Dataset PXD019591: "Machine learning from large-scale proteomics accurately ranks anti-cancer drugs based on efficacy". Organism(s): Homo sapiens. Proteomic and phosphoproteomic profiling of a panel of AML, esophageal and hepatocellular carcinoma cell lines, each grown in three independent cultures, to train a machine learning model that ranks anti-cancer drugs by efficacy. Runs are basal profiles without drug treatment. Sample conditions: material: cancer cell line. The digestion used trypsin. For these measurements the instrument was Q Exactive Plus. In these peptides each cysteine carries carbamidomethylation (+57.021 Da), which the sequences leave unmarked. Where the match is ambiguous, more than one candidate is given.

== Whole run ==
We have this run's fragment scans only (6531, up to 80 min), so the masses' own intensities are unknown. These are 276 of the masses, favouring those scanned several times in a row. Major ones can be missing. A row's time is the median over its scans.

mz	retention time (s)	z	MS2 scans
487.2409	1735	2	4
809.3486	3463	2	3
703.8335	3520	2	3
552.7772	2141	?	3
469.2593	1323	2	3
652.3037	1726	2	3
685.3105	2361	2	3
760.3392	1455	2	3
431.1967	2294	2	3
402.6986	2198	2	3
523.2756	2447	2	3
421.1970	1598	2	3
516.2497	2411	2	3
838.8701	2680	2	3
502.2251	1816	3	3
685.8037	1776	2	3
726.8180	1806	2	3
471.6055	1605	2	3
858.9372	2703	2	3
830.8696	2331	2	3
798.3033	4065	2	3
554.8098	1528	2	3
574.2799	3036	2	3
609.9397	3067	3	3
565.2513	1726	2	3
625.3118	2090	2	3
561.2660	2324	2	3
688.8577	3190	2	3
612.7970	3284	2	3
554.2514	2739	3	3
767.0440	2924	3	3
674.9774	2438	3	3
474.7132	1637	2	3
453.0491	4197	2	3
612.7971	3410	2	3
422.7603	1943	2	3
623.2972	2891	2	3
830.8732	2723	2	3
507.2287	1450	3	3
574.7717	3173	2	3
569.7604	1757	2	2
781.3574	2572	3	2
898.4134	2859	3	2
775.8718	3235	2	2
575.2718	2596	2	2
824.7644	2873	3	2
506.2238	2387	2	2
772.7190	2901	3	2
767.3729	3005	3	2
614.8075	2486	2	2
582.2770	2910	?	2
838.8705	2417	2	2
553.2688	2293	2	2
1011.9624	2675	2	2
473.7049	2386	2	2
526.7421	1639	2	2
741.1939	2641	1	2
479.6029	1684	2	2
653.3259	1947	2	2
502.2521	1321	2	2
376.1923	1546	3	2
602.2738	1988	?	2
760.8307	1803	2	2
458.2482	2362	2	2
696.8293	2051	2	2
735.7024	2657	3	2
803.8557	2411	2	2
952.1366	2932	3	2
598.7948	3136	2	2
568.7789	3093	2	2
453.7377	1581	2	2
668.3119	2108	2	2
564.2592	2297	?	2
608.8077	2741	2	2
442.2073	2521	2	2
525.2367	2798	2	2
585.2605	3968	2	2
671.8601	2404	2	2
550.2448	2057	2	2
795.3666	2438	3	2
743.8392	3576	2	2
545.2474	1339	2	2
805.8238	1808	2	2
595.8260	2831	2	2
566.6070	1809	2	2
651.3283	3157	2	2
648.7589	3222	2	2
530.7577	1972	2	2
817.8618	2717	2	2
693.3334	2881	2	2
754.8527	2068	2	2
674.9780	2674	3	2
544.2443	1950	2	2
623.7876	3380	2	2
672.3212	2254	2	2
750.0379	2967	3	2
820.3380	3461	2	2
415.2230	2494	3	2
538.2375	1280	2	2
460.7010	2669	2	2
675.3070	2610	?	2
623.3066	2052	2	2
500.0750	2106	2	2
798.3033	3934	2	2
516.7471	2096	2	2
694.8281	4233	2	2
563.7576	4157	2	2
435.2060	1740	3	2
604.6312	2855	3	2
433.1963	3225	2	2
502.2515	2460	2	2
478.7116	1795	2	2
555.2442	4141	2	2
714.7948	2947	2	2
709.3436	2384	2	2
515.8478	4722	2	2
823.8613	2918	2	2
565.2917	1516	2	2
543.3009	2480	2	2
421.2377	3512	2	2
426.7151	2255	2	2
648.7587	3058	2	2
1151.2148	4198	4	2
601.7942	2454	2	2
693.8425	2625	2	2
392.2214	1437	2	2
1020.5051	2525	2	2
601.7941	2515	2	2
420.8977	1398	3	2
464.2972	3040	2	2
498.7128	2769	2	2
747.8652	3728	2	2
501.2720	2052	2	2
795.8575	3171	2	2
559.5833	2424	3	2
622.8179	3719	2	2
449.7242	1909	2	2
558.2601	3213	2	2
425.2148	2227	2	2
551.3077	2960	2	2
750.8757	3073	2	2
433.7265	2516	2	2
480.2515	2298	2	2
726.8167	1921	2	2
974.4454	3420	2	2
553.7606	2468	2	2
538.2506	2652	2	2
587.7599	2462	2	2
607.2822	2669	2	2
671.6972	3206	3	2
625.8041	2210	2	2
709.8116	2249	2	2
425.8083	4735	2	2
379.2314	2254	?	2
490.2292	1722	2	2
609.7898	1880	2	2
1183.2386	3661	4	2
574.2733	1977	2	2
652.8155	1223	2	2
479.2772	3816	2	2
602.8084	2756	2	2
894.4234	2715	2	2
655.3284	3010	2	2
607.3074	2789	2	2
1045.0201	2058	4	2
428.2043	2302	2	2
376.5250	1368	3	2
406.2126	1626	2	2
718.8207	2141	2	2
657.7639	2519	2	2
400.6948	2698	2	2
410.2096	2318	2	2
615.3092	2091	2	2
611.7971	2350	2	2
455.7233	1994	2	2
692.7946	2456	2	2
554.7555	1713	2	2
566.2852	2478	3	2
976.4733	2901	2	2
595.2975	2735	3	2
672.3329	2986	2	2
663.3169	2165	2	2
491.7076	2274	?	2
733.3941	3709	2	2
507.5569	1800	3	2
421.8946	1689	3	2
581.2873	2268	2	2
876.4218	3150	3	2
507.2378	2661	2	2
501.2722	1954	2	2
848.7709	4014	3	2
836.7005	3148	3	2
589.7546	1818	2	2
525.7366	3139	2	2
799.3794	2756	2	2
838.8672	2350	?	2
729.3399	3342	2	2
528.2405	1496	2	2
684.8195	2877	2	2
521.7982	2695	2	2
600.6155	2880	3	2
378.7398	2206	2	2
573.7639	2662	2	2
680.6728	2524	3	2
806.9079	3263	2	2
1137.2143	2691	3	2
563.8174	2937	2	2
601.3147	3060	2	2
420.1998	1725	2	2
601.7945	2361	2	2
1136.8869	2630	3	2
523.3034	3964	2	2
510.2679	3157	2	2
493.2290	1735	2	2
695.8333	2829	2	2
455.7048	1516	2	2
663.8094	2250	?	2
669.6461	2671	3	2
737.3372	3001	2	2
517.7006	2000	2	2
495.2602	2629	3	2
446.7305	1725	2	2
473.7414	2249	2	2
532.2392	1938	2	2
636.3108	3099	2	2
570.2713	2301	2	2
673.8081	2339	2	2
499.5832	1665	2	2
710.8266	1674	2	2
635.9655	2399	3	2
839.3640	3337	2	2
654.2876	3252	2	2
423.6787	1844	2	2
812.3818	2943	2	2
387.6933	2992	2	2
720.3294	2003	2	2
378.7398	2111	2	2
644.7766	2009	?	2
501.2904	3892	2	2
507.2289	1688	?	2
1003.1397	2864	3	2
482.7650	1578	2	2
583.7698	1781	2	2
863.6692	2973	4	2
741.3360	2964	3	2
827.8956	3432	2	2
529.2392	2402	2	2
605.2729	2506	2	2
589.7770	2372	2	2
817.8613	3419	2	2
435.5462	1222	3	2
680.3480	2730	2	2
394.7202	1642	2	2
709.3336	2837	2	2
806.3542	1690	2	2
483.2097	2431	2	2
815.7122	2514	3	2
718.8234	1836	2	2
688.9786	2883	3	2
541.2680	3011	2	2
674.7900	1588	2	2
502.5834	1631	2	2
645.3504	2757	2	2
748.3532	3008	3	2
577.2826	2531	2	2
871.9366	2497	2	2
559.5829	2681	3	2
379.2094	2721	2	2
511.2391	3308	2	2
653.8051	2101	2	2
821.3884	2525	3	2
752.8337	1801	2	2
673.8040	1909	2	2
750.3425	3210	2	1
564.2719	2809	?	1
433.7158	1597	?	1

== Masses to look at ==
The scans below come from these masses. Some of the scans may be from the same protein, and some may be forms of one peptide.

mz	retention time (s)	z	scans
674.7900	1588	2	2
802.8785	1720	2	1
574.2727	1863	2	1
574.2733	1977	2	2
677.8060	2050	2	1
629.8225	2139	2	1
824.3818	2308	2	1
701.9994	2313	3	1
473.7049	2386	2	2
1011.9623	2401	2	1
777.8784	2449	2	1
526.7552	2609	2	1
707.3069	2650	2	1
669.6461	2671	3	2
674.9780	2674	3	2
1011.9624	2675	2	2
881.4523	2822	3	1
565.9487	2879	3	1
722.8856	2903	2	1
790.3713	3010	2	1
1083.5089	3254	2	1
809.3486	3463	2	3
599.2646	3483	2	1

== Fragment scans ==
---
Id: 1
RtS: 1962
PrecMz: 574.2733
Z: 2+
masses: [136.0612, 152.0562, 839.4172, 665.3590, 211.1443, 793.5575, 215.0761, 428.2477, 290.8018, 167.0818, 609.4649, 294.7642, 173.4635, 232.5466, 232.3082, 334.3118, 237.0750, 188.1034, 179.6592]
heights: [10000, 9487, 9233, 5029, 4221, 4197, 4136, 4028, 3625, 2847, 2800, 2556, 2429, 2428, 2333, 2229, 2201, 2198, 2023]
Candidates:
  LPSSPAS[Phospho]PSPK | moderate
  LPSS[Phospho]PASPSPK | very low
From: Band 4.1-like protein 1 (EPB41L1, Q9H4G0)
Fragment matches under the best match:
mz,ion
428.25,y4
211.14,b2
665.36,y7-98
839.42,y9-98

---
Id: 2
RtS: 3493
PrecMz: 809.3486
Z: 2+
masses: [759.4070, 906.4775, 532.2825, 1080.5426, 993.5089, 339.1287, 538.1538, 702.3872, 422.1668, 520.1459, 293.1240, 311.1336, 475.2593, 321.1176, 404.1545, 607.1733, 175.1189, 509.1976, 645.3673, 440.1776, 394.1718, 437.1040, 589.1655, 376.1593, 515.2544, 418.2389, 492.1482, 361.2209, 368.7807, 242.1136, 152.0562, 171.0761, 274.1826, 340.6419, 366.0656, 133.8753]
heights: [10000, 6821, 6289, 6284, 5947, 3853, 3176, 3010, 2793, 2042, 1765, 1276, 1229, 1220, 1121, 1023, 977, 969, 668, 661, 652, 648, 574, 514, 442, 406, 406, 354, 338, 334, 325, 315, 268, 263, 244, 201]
Candidates:
  [Gln->pyro-Glu]-QSS[Phospho]ATSSFGGLGGGSVR | moderate
  [Gln->pyro-Glu]-QS[Phospho]SATSSFGGLGGGSVR | very low
From: Keratin, type I cytoskeletal 19 (KRT19, P08727) (or a close relative)
Fragment matches under the best match:
mz,ion
175.12,y1
274.18,y2
361.22,y3
418.24,y4
475.26,y5
532.28,y6
645.37,y7
702.39,y8
759.41,y9
906.48,y10
993.51,y11
1080.54,y12
366.07,b3
437.10,b4
538.15,b5
515.25,y6-17
339.13,b4-98
440.18,b5-98
520.15,b5-18
607.17,b6-18
171.08,a2

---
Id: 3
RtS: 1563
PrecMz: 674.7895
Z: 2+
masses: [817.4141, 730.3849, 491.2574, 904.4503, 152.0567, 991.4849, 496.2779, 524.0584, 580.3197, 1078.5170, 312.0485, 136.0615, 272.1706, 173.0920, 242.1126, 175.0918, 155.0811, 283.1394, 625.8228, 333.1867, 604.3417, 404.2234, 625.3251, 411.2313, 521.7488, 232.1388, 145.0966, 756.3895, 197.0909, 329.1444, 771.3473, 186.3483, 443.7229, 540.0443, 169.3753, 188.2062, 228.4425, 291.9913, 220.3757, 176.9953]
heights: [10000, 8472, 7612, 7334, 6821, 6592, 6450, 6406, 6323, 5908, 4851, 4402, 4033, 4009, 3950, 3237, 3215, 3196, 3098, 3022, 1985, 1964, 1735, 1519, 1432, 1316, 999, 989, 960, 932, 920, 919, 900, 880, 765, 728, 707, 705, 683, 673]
Candidates:
  ATSSSSGS[Phospho]LSATGR | high
  ATSSSS[Phospho]GSLSATGR | very low
From: Lamin-B2 (LMNB2, Q03252)
Fragment matches under the best match:
mz,ion
232.14,y2
333.19,y3
404.22,y4
491.26,y5
604.34,y6
771.35,y7
173.09,b2
730.38,y8-98
817.41,y9-98
904.45,y10-98
991.48,y11-98
1078.52,y12-98
155.08,b2-18
242.11,b3-18
329.14,b4-18
145.10,a2

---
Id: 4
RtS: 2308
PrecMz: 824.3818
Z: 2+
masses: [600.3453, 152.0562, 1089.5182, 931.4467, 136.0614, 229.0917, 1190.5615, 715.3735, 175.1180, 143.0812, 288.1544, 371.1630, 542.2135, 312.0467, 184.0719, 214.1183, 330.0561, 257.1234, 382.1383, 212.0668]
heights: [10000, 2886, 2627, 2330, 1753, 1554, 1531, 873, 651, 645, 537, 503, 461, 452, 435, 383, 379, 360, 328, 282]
Candidates:
  [Carbamyl]-VNNSTGTSEDPSLQR | high
From: BAR/IMD domain-containing adapter protein 2-like 1 (BAIAP2L1, Q9UHR4)
Fragment matches:
mz,ion
175.12,y1
600.35,y5
715.37,y6
931.45,y8
1089.52,y10
1190.56,y11
143.08,b1
257.12,b2
371.16,b3
542.21,b5-17
229.09,NN internal

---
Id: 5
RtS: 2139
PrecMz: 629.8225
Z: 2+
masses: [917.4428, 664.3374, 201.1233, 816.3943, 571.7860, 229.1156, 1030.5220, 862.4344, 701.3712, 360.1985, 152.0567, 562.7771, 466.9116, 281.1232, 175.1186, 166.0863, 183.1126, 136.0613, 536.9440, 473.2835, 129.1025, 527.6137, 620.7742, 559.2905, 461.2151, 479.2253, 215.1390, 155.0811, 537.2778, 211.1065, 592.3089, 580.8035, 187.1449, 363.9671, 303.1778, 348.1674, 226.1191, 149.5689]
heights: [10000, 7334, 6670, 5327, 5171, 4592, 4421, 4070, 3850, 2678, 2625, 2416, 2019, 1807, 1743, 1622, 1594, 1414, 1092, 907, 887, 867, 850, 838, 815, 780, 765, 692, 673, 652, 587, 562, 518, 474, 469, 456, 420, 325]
Candidates:
  EVLTDNNLGQR | very high
From: Homeobox protein cut-like 1 (CUX1, P39880) (or a close relative)
Fragment matches:
mz,ion
175.12,y1
303.18,y2
360.20,y3
473.28,y4
701.37,y6
816.39,y7
917.44,y8
1030.52,y9
229.12,b2
211.11,b2-18
201.12,a2
187.14,LT-28 internal
215.14,LT internal

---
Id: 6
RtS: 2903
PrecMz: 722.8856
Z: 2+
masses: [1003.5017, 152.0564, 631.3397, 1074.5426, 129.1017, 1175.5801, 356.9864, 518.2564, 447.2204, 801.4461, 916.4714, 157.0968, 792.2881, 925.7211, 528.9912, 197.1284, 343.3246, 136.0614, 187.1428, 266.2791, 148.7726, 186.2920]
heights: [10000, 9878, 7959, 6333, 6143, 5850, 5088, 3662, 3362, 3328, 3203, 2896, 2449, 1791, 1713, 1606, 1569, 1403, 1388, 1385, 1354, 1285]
Candidates:
  GVLTASDGLLAGNEK | very high
From: Keratin, type I cytoskeletal 19 (KRT19, P08727) (or a close relative)
Fragment matches:
mz,ion
447.22,y4
518.26,y5
631.34,y6
801.45,y8
916.47,y9
1003.50,y10
1074.54,y11
1175.58,y12
157.10,b2
129.10,a2

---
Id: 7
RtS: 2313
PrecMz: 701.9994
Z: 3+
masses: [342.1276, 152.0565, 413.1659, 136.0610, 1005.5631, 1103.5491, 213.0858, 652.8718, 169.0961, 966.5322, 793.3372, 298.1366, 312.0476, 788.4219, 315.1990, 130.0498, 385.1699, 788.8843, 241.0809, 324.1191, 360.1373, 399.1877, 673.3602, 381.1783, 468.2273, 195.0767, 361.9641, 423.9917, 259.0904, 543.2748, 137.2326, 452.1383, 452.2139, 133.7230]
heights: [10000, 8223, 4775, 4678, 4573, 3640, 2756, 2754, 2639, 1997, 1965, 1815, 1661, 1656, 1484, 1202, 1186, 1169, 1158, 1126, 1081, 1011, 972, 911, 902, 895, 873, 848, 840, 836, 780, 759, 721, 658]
Candidates:
  [Acetyl]-SETAPAETATPAPVEKS[Phospho]PAK | high
From: Histone H1.5 (H1-5, P16401)
Fragment matches:
mz,ion
315.20,y3
468.23,y8(2+)
1103.55,y10
788.88,y15(2+)
130.05,b1
259.09,b2
360.14,b3
1005.56,y10-98
543.27,y10-18(2+)
788.42,y16-98(2+)
241.08,b2-18
342.13,b3-18
413.17,b4-18
169.10,AP internal
298.14,PAE internal

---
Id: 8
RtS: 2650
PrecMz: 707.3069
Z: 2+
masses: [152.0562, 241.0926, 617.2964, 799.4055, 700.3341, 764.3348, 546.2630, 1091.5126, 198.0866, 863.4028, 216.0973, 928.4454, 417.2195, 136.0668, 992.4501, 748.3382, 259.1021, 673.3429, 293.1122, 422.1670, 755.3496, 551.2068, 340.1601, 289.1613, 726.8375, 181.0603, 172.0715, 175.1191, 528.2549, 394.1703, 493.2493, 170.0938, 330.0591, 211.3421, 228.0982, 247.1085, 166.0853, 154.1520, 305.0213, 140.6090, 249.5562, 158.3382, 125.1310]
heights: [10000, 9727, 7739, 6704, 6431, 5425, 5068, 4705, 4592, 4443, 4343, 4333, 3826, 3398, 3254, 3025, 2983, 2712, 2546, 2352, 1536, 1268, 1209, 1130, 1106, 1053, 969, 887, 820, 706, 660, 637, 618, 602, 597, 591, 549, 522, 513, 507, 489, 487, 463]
Candidates:
  [Carbamyl]-SQYEVM[Oxidation]AEQNR | high
From: Keratin, type I cytoskeletal 19 (KRT19, P08727) (or a close relative)
Fragment matches:
mz,ion
175.12,y1
289.16,y2
417.22,y3
546.26,y4
617.30,y5
764.33,y6
863.40,y7
992.45,y8
259.10,b2
422.17,b3
551.21,b4
528.25,y4-18
700.33,y6-64
799.41,y7-64
928.45,y8-64
1091.51,y9-64
241.09,b2-18
394.17,a3
247.11,VM[Oxidation] internal
293.11,YE internal

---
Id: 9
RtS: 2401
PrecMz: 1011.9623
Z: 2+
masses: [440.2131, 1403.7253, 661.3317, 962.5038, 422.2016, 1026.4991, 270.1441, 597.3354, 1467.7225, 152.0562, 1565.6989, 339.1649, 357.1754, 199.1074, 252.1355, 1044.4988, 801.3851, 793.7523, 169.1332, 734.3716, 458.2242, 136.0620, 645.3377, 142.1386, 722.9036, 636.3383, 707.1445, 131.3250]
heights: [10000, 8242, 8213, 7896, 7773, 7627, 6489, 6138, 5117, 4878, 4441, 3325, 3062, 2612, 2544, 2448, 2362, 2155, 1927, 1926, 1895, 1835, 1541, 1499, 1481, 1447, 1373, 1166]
Candidates:
  TPASTPVSGTPQAS[Phospho]PM[Oxidation]IER | high
From: BAR/IMD domain-containing adapter protein 2-like 1 (BAIAP2L1, Q9UHR4)
Fragment matches:
mz,ion
661.33,y5
1565.70,y14
199.11,b2
270.14,b3
357.18,b4
458.22,b5
597.34,y5-64
801.39,y7-98
1026.50,y9-98
1467.72,y14-98
734.37,y14-98(2+)
252.14,b3-18
339.16,b4-18
440.21,b5-18
636.34,b7-18

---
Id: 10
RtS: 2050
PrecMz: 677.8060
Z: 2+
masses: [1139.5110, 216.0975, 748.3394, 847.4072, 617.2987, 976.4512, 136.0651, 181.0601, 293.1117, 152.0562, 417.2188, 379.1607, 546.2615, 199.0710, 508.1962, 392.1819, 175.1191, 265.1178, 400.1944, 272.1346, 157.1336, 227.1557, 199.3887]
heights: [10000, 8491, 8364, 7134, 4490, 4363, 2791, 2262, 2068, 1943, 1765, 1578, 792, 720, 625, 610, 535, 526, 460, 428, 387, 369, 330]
Relative to scan 8, the neutral mass is about 59.00 Da lighter. Recurring here: scan 8's y1, y3, y4 and y5.
Candidates:
  SQYEVMAEQNR | very high
From: Keratin, type I cytoskeletal 19 (KRT19, P08727) (or a close relative)
Fragment matches:
mz,ion
175.12,y1
417.22,y3
546.26,y4
617.30,y5
748.34,y6
847.41,y7
976.45,y8
1139.51,y9
216.10,b2
379.16,b3
272.13,y2-17
400.19,y3-17
199.07,b2-17
265.12,YE-28 internal
293.11,YE internal
392.18,YEV internal

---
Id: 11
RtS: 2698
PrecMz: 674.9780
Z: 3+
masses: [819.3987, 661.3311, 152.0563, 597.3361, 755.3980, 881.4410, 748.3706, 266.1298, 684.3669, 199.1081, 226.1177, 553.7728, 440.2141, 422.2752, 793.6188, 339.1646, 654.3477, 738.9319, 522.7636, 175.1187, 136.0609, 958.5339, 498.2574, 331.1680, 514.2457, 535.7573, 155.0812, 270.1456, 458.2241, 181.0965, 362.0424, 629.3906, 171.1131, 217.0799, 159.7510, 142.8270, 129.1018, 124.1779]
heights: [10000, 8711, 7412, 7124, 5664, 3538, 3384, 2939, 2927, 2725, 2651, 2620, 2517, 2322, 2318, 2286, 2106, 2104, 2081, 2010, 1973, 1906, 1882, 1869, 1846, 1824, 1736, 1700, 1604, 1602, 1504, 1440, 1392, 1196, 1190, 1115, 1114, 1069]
Same neutral mass as scan 9, at another charge, but 5 min later. A modification may sit on another residue here, which would move the fragments between the two sites. The peaks in common include scan 9's b2, b3, b5 and y5.
Candidates:
  TPASTPVSGT[Phospho]PQASPM[Oxidation]IER | moderate
  TPASTPVS[Phospho]GTPQASPM[Oxidation]IER | very low
From: BAR/IMD domain-containing adapter protein 2-like 1 (BAIAP2L1, Q9UHR4)
Fragment matches under the best match:
mz,ion
175.12,y1
661.33,y5
331.17,y5(2+)
748.37,y6
819.40,y7
522.76,y9(2+)
199.11,b2
270.15,b3
458.22,b5
654.35,b7
597.34,y5-64
684.37,y6-64
514.25,y9-17(2+)
181.10,b2-18
339.16,b4-18
440.21,b5-18
881.44,b10-98
171.11,a2
226.12,PQ internal

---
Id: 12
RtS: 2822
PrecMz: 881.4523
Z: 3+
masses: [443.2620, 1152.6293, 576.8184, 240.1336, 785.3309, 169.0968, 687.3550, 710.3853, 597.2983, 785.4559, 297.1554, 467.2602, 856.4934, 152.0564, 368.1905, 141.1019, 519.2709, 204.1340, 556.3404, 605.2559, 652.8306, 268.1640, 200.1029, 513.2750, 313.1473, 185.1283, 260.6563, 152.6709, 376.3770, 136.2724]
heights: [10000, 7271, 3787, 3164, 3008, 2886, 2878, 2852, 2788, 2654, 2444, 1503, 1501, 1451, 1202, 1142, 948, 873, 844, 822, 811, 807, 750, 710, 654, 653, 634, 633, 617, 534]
Candidates:
  AQHLS[Phospho]PAPGLAQPAAPAQASAAIPAAGK | high
From: Specifically androgen-regulated gene protein (SARG, Q9BW04)
Fragment matches:
mz,ion
204.13,y2
443.26,y5
556.34,y6
785.46,y9
856.49,y10
1152.63,y13
576.82,y13(2+)
200.10,b2
785.33,b7
519.27,b5-98
687.36,b7-98
513.28,b11-98(2+)
141.10,PA-28 internal
169.10,PA internal
185.13,LA internal
240.13,PAA internal
268.16,PGL internal
297.16,AQP internal
368.19,AQPA internal
467.26,PGLAQ internal

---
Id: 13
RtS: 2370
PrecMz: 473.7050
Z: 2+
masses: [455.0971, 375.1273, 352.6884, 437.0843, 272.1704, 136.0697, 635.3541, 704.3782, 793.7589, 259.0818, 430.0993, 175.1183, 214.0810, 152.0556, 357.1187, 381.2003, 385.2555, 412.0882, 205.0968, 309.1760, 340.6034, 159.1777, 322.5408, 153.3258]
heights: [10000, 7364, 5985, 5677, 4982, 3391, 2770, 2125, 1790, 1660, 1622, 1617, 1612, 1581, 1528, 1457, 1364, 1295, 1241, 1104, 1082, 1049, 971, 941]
Candidates:
  SGS[Phospho]YSLPR | high
  SGSYS[Phospho]LPR | very low
From: Specifically androgen-regulated gene protein (SARG, Q9BW04)
Fragment matches under the best match:
mz,ion
175.12,y1
272.17,y2
385.26,y3
635.35,y5
309.18,y5-18(2+)
704.38,y6-98
352.69,y6-98(2+)
381.20,y7-98(2+)
214.08,b3-98

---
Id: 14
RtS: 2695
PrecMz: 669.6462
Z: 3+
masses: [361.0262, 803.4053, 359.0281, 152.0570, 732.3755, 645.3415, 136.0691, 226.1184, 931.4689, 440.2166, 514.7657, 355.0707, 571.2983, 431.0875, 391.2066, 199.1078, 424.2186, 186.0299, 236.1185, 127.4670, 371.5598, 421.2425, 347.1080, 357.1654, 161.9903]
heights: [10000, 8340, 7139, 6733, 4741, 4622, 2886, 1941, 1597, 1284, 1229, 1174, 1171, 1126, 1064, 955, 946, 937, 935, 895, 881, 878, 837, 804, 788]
Candidates:
  TPAST[Phospho]PVSGTPQASPMIER | very low
  TPAS[Phospho]TPVSGTPQASPMIER | very low
  TPASTPVSGT[Phospho]PQASPMIER | very low
  T[Phospho]PASTPVSGTPQASPMIER | very low
From: BAR/IMD domain-containing adapter protein 2-like 1 (BAIAP2L1, Q9UHR4), if the peptide is right
Fragment matches under the best match:
mz,ion
645.34,y5
732.38,y6
803.41,y7
931.47,y8
514.77,y9(2+)
199.11,b2
440.22,b5-98

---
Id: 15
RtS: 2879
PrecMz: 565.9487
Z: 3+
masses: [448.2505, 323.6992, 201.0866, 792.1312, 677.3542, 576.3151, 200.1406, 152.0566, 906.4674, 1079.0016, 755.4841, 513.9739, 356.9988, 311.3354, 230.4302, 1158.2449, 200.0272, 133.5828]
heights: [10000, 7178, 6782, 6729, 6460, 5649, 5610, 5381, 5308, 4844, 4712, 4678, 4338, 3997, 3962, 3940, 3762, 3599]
Candidates:
  EAVIT[Phospho]PVASATQSVSR | high
From: Retinoblastoma-like protein 1 (RBL1, P28749)
Fragment matches:
mz,ion
448.25,y4
576.32,y5
677.35,y6
906.47,y9
201.09,b2

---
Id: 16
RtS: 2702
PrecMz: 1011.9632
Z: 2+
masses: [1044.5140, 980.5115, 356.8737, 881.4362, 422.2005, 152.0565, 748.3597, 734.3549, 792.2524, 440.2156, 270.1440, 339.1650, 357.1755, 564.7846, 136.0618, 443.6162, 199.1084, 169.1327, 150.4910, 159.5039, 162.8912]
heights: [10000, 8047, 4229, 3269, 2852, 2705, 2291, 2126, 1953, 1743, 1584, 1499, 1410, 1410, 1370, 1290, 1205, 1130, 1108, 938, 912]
Candidates:
  TPASTPVS[Phospho]GTPQASPM[Oxidation]IER | low
  TPASTPVSGT[Phospho]PQASPM[Oxidation]IER | very low
  TPAST[Phospho]PVSGTPQASPM[Oxidation]IER | very low
From: BAR/IMD domain-containing adapter protein 2-like 1 (BAIAP2L1, Q9UHR4)
Fragment matches under the best match:
mz,ion
748.36,y6
1044.51,y9
199.11,b2
270.14,b3
357.18,b4
980.51,y9-64
734.35,y14-98(2+)
339.17,b4-18
440.22,b5-18
881.44,b10-98

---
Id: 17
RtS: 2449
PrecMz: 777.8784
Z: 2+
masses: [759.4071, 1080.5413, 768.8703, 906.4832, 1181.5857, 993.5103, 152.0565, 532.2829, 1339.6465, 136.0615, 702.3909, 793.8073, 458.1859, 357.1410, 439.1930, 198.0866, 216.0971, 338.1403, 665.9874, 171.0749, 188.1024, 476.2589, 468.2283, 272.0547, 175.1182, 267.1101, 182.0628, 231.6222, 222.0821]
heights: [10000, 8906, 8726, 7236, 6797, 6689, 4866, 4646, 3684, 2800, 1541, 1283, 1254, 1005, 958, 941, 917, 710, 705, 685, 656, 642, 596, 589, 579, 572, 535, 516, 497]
Candidates:
  QSSATSSFGGLGGGSVR | very high
From: Keratin, type I cytoskeletal 19 (KRT19, P08727) (or a close relative)
Fragment matches:
mz,ion
175.12,y1
532.28,y6
702.39,y8
759.41,y9
906.48,y10
993.51,y11
1080.54,y12
1181.59,y13
1339.65,y15
216.10,b2
198.09,b2-18
357.14,b4-17
458.19,b5-17
188.10,a2
768.87,prec-18(2+)

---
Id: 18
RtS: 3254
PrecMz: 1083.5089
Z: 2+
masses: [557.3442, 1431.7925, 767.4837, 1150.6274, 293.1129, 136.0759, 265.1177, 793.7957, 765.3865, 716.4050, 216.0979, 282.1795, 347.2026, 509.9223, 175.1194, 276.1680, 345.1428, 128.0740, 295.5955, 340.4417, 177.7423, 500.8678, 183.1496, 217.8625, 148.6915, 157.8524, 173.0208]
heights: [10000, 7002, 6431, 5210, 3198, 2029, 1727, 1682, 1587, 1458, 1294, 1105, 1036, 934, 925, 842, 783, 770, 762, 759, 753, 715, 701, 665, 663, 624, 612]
Candidates:
  YESQEPLAGQES[Phospho]PLPLATR | high
From: 182 kDa tankyrase-1-binding protein (TNKS1BP1, Q9C0C2)
Fragment matches:
mz,ion
175.12,y1
276.17,y2
347.20,y3
557.34,y5
767.48,y7
765.39,y14(2+)
293.11,b2
1150.63,y11-98
1431.79,y14-98
716.41,y14-98(2+)
265.12,a2
216.10,SQ internal
282.18,PLA internal
345.14,ESQ internal
136.08,Y immonium

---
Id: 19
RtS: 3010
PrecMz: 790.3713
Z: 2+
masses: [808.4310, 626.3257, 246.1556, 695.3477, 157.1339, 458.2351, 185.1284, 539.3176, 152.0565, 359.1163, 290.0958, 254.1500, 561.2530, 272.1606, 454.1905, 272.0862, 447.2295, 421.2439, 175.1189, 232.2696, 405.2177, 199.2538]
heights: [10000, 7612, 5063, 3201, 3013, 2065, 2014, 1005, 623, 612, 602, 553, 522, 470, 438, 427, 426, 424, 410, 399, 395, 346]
Candidates:
  ALSSDSILS[Phospho]PAPDAR | very high
From: Mitotic interactor and substrate of PLK1 (MISP, Q8IVT2)
Fragment matches:
mz,ion
175.12,y1
246.16,y2
458.24,y4
626.33,y6
185.13,b2
272.16,b3
561.25,b6
695.35,y7-98
808.43,y8-98
254.15,b3-18
157.13,a2
272.09,SSD-18 internal
290.10,SSD internal

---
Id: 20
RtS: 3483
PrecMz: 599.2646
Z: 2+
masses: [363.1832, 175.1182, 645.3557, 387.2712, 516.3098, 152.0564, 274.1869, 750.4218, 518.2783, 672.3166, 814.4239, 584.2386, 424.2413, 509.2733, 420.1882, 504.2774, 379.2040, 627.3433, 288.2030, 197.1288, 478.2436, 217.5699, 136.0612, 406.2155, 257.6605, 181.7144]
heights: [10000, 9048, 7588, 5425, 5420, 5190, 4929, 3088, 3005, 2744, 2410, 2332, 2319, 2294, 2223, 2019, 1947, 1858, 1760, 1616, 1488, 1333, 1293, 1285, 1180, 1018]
Candidates:
  [Gln->pyro-Glu]-QIT[Phospho]M[Oxidation]EELVR | very high
From: Plectin (PLEC, Q15149)
Fragment matches:
mz,ion
175.12,y1
274.19,y2
387.27,y3
516.31,y4
645.36,y5
627.34,y5-18
584.24,b5-98
197.13,a2

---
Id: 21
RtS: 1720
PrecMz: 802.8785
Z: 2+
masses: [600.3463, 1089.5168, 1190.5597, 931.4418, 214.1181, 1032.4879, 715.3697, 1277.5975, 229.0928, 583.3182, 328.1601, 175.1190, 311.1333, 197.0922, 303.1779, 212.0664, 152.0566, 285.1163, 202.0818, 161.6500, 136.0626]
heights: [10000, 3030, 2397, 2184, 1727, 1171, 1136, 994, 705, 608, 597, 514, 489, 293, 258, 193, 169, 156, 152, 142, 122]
Compared with scan 4, the neutral mass is about 43.01 Da lighter. Shared peaks include scan 4's y1, y5, y6, y8, y10 and y11. Moved by the same mass: that scan's b2 to 214.12, b3 to 328.16.
Candidates:
  VNNSTGTSEDPSLQR | very high
From: BAR/IMD domain-containing adapter protein 2-like 1 (BAIAP2L1, Q9UHR4)
Fragment matches:
mz,ion
175.12,y1
303.18,y2
600.35,y5
715.37,y6
931.44,y8
1032.49,y9
1089.52,y10
1190.56,y11
1277.60,y12
214.12,b2
328.16,b3
583.32,y5-17
197.09,b2-17
311.13,b3-17
202.08,NS internal
229.09,NN internal

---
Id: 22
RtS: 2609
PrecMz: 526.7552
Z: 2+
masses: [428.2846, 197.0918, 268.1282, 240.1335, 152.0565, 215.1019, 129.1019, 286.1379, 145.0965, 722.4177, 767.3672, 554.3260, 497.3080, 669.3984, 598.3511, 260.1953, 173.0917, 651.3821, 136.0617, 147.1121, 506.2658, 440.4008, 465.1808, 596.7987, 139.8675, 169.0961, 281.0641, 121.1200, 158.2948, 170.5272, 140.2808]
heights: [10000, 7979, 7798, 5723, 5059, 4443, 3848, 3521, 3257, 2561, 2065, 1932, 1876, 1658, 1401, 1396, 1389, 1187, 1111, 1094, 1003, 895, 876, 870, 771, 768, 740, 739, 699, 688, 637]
Candidates:
  [Acetyl]-ATAATS[Phospho]PALK | very high
From: Conserved oligomeric Golgi complex subunit 1 (COG1, Q8WTW3)
Fragment matches:
mz,ion
147.11,y1
260.20,y2
428.28,y4
767.37,y7
215.10,b2
286.14,b3
129.10,y1-18
497.31,y5-98
598.35,y6-98
197.09,b2-18
268.13,b3-18
145.10,TA-28 internal
169.10,PA internal
173.09,TA internal

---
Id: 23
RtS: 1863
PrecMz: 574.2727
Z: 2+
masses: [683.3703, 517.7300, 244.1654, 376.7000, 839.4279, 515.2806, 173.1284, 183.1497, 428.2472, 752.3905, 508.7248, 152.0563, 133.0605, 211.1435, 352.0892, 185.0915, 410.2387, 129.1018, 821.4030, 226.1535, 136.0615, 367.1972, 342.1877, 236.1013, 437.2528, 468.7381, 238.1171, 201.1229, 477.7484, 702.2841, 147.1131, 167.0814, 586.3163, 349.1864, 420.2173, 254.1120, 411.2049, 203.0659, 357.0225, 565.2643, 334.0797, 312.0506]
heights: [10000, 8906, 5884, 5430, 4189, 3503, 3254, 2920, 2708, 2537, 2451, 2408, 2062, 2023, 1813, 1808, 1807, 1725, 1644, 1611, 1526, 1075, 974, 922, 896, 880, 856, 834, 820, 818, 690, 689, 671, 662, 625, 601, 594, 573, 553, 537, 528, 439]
Candidates:
  LPSS[Phospho]PASPSPK | very high
From: Band 4.1-like protein 1 (EPB41L1, Q9H4G0)
Fragment matches:
mz,ion
147.11,y1
244.17,y2
428.25,y4
515.28,y5
586.32,y6
683.37,y7
342.19,y7(2+)
517.73,y10(2+)
211.14,b2
129.10,y1-18
226.15,y2-18
410.24,y4-18
752.39,y8-98
376.70,y8-98(2+)
839.43,y9-98
420.22,y9-98(2+)
468.74,y10-98(2+)
508.72,y10-18(2+)
367.20,b4-98
702.28,b7-18
183.15,a2
565.26,prec-18(2+)
167.08,PS-18 internal
185.09,PS internal
334.08,PSS[Phospho]-18 internal
352.09,PSS[Phospho] internal

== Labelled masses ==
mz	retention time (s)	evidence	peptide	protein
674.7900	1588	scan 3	ATSSSSGS[Phospho]LSATGR (site uncertain)	LMNB2
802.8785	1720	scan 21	VNNSTGTSEDPSLQR	BAIAP2L1
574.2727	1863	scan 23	LPSS[Phospho]PASPSPK	EPB41L1
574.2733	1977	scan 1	LPSSPAS[Phospho]PSPK (site uncertain)	EPB41L1
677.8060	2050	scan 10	SQYEVMAEQNR	KRT19 (or a close relative)
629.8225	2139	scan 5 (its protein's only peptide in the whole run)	EVLTDNNLGQR	CUX1 (or a close relative) (rests on one peptide)
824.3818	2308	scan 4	[Carbamyl]-VNNSTGTSEDPSLQR	BAIAP2L1
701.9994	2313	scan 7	[Acetyl]-SETAPAETATPAPVEKS[Phospho]PAK	H1-5
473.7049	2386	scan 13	SGS[Phospho]YSLPR (site uncertain)	SARG
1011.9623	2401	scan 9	TPASTPVSGTPQAS[Phospho]PM[Oxidation]IER	BAIAP2L1
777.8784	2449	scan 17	QSSATSSFGGLGGGSVR	KRT19 (or a close relative)
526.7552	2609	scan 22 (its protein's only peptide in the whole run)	[Acetyl]-ATAATS[Phospho]PALK	COG1 (rests on one peptide)
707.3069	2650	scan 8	[Carbamyl]-SQYEVM[Oxidation]AEQNR	KRT19 (or a close relative)
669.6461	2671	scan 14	TPAST[Phospho]PVSGTPQASPMIER (only a guess)	BAIAP2L1, if the peptide is right
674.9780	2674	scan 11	TPASTPVSGT[Phospho]PQASPM[Oxidation]IER (site uncertain)	BAIAP2L1
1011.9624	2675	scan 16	TPASTPVS[Phospho]GTPQASPM[Oxidation]IER (site uncertain)	BAIAP2L1
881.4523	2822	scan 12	AQHLS[Phospho]PAPGLAQPAAPAQASAAIPAAGK	SARG
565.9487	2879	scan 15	EAVIT[Phospho]PVASATQSVSR	RBL1
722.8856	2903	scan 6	GVLTASDGLLAGNEK	KRT19 (or a close relative)
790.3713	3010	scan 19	ALSSDSILS[Phospho]PAPDAR	MISP
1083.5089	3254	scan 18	YESQEPLAGQES[Phospho]PLPLATR	TNKS1BP1
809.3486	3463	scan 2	[Gln->pyro-Glu]-QSS[Phospho]ATSSFGGLGGGSVR (site uncertain)	KRT19 (or a close relative)
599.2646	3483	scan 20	[Gln->pyro-Glu]-QIT[Phospho]M[Oxidation]EELVR	PLEC

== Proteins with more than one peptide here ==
- Scans 2, 6, 8, 10 and 17: 3 peptides of Keratin, type I cytoskeletal 19 (KRT19, P08727). These scans cover residues 8-24, 67-81 and 254-264 of its 400 residues.
- Scans 4, 9, 11, 16 and 21: 2 peptides of BAR/IMD domain-containing adapter protein 2-like 1 (BAIAP2L1, Q9UHR4). These scans cover residues 248-266 and 314-328 of its 511 residues. Scan 14 may belong here too.
- Scans 12 and 13: 2 peptides of Specifically androgen-regulated gene protein (SARG, Q9BW04). These scans cover residues 129-136 and 381-408 of its 601 residues.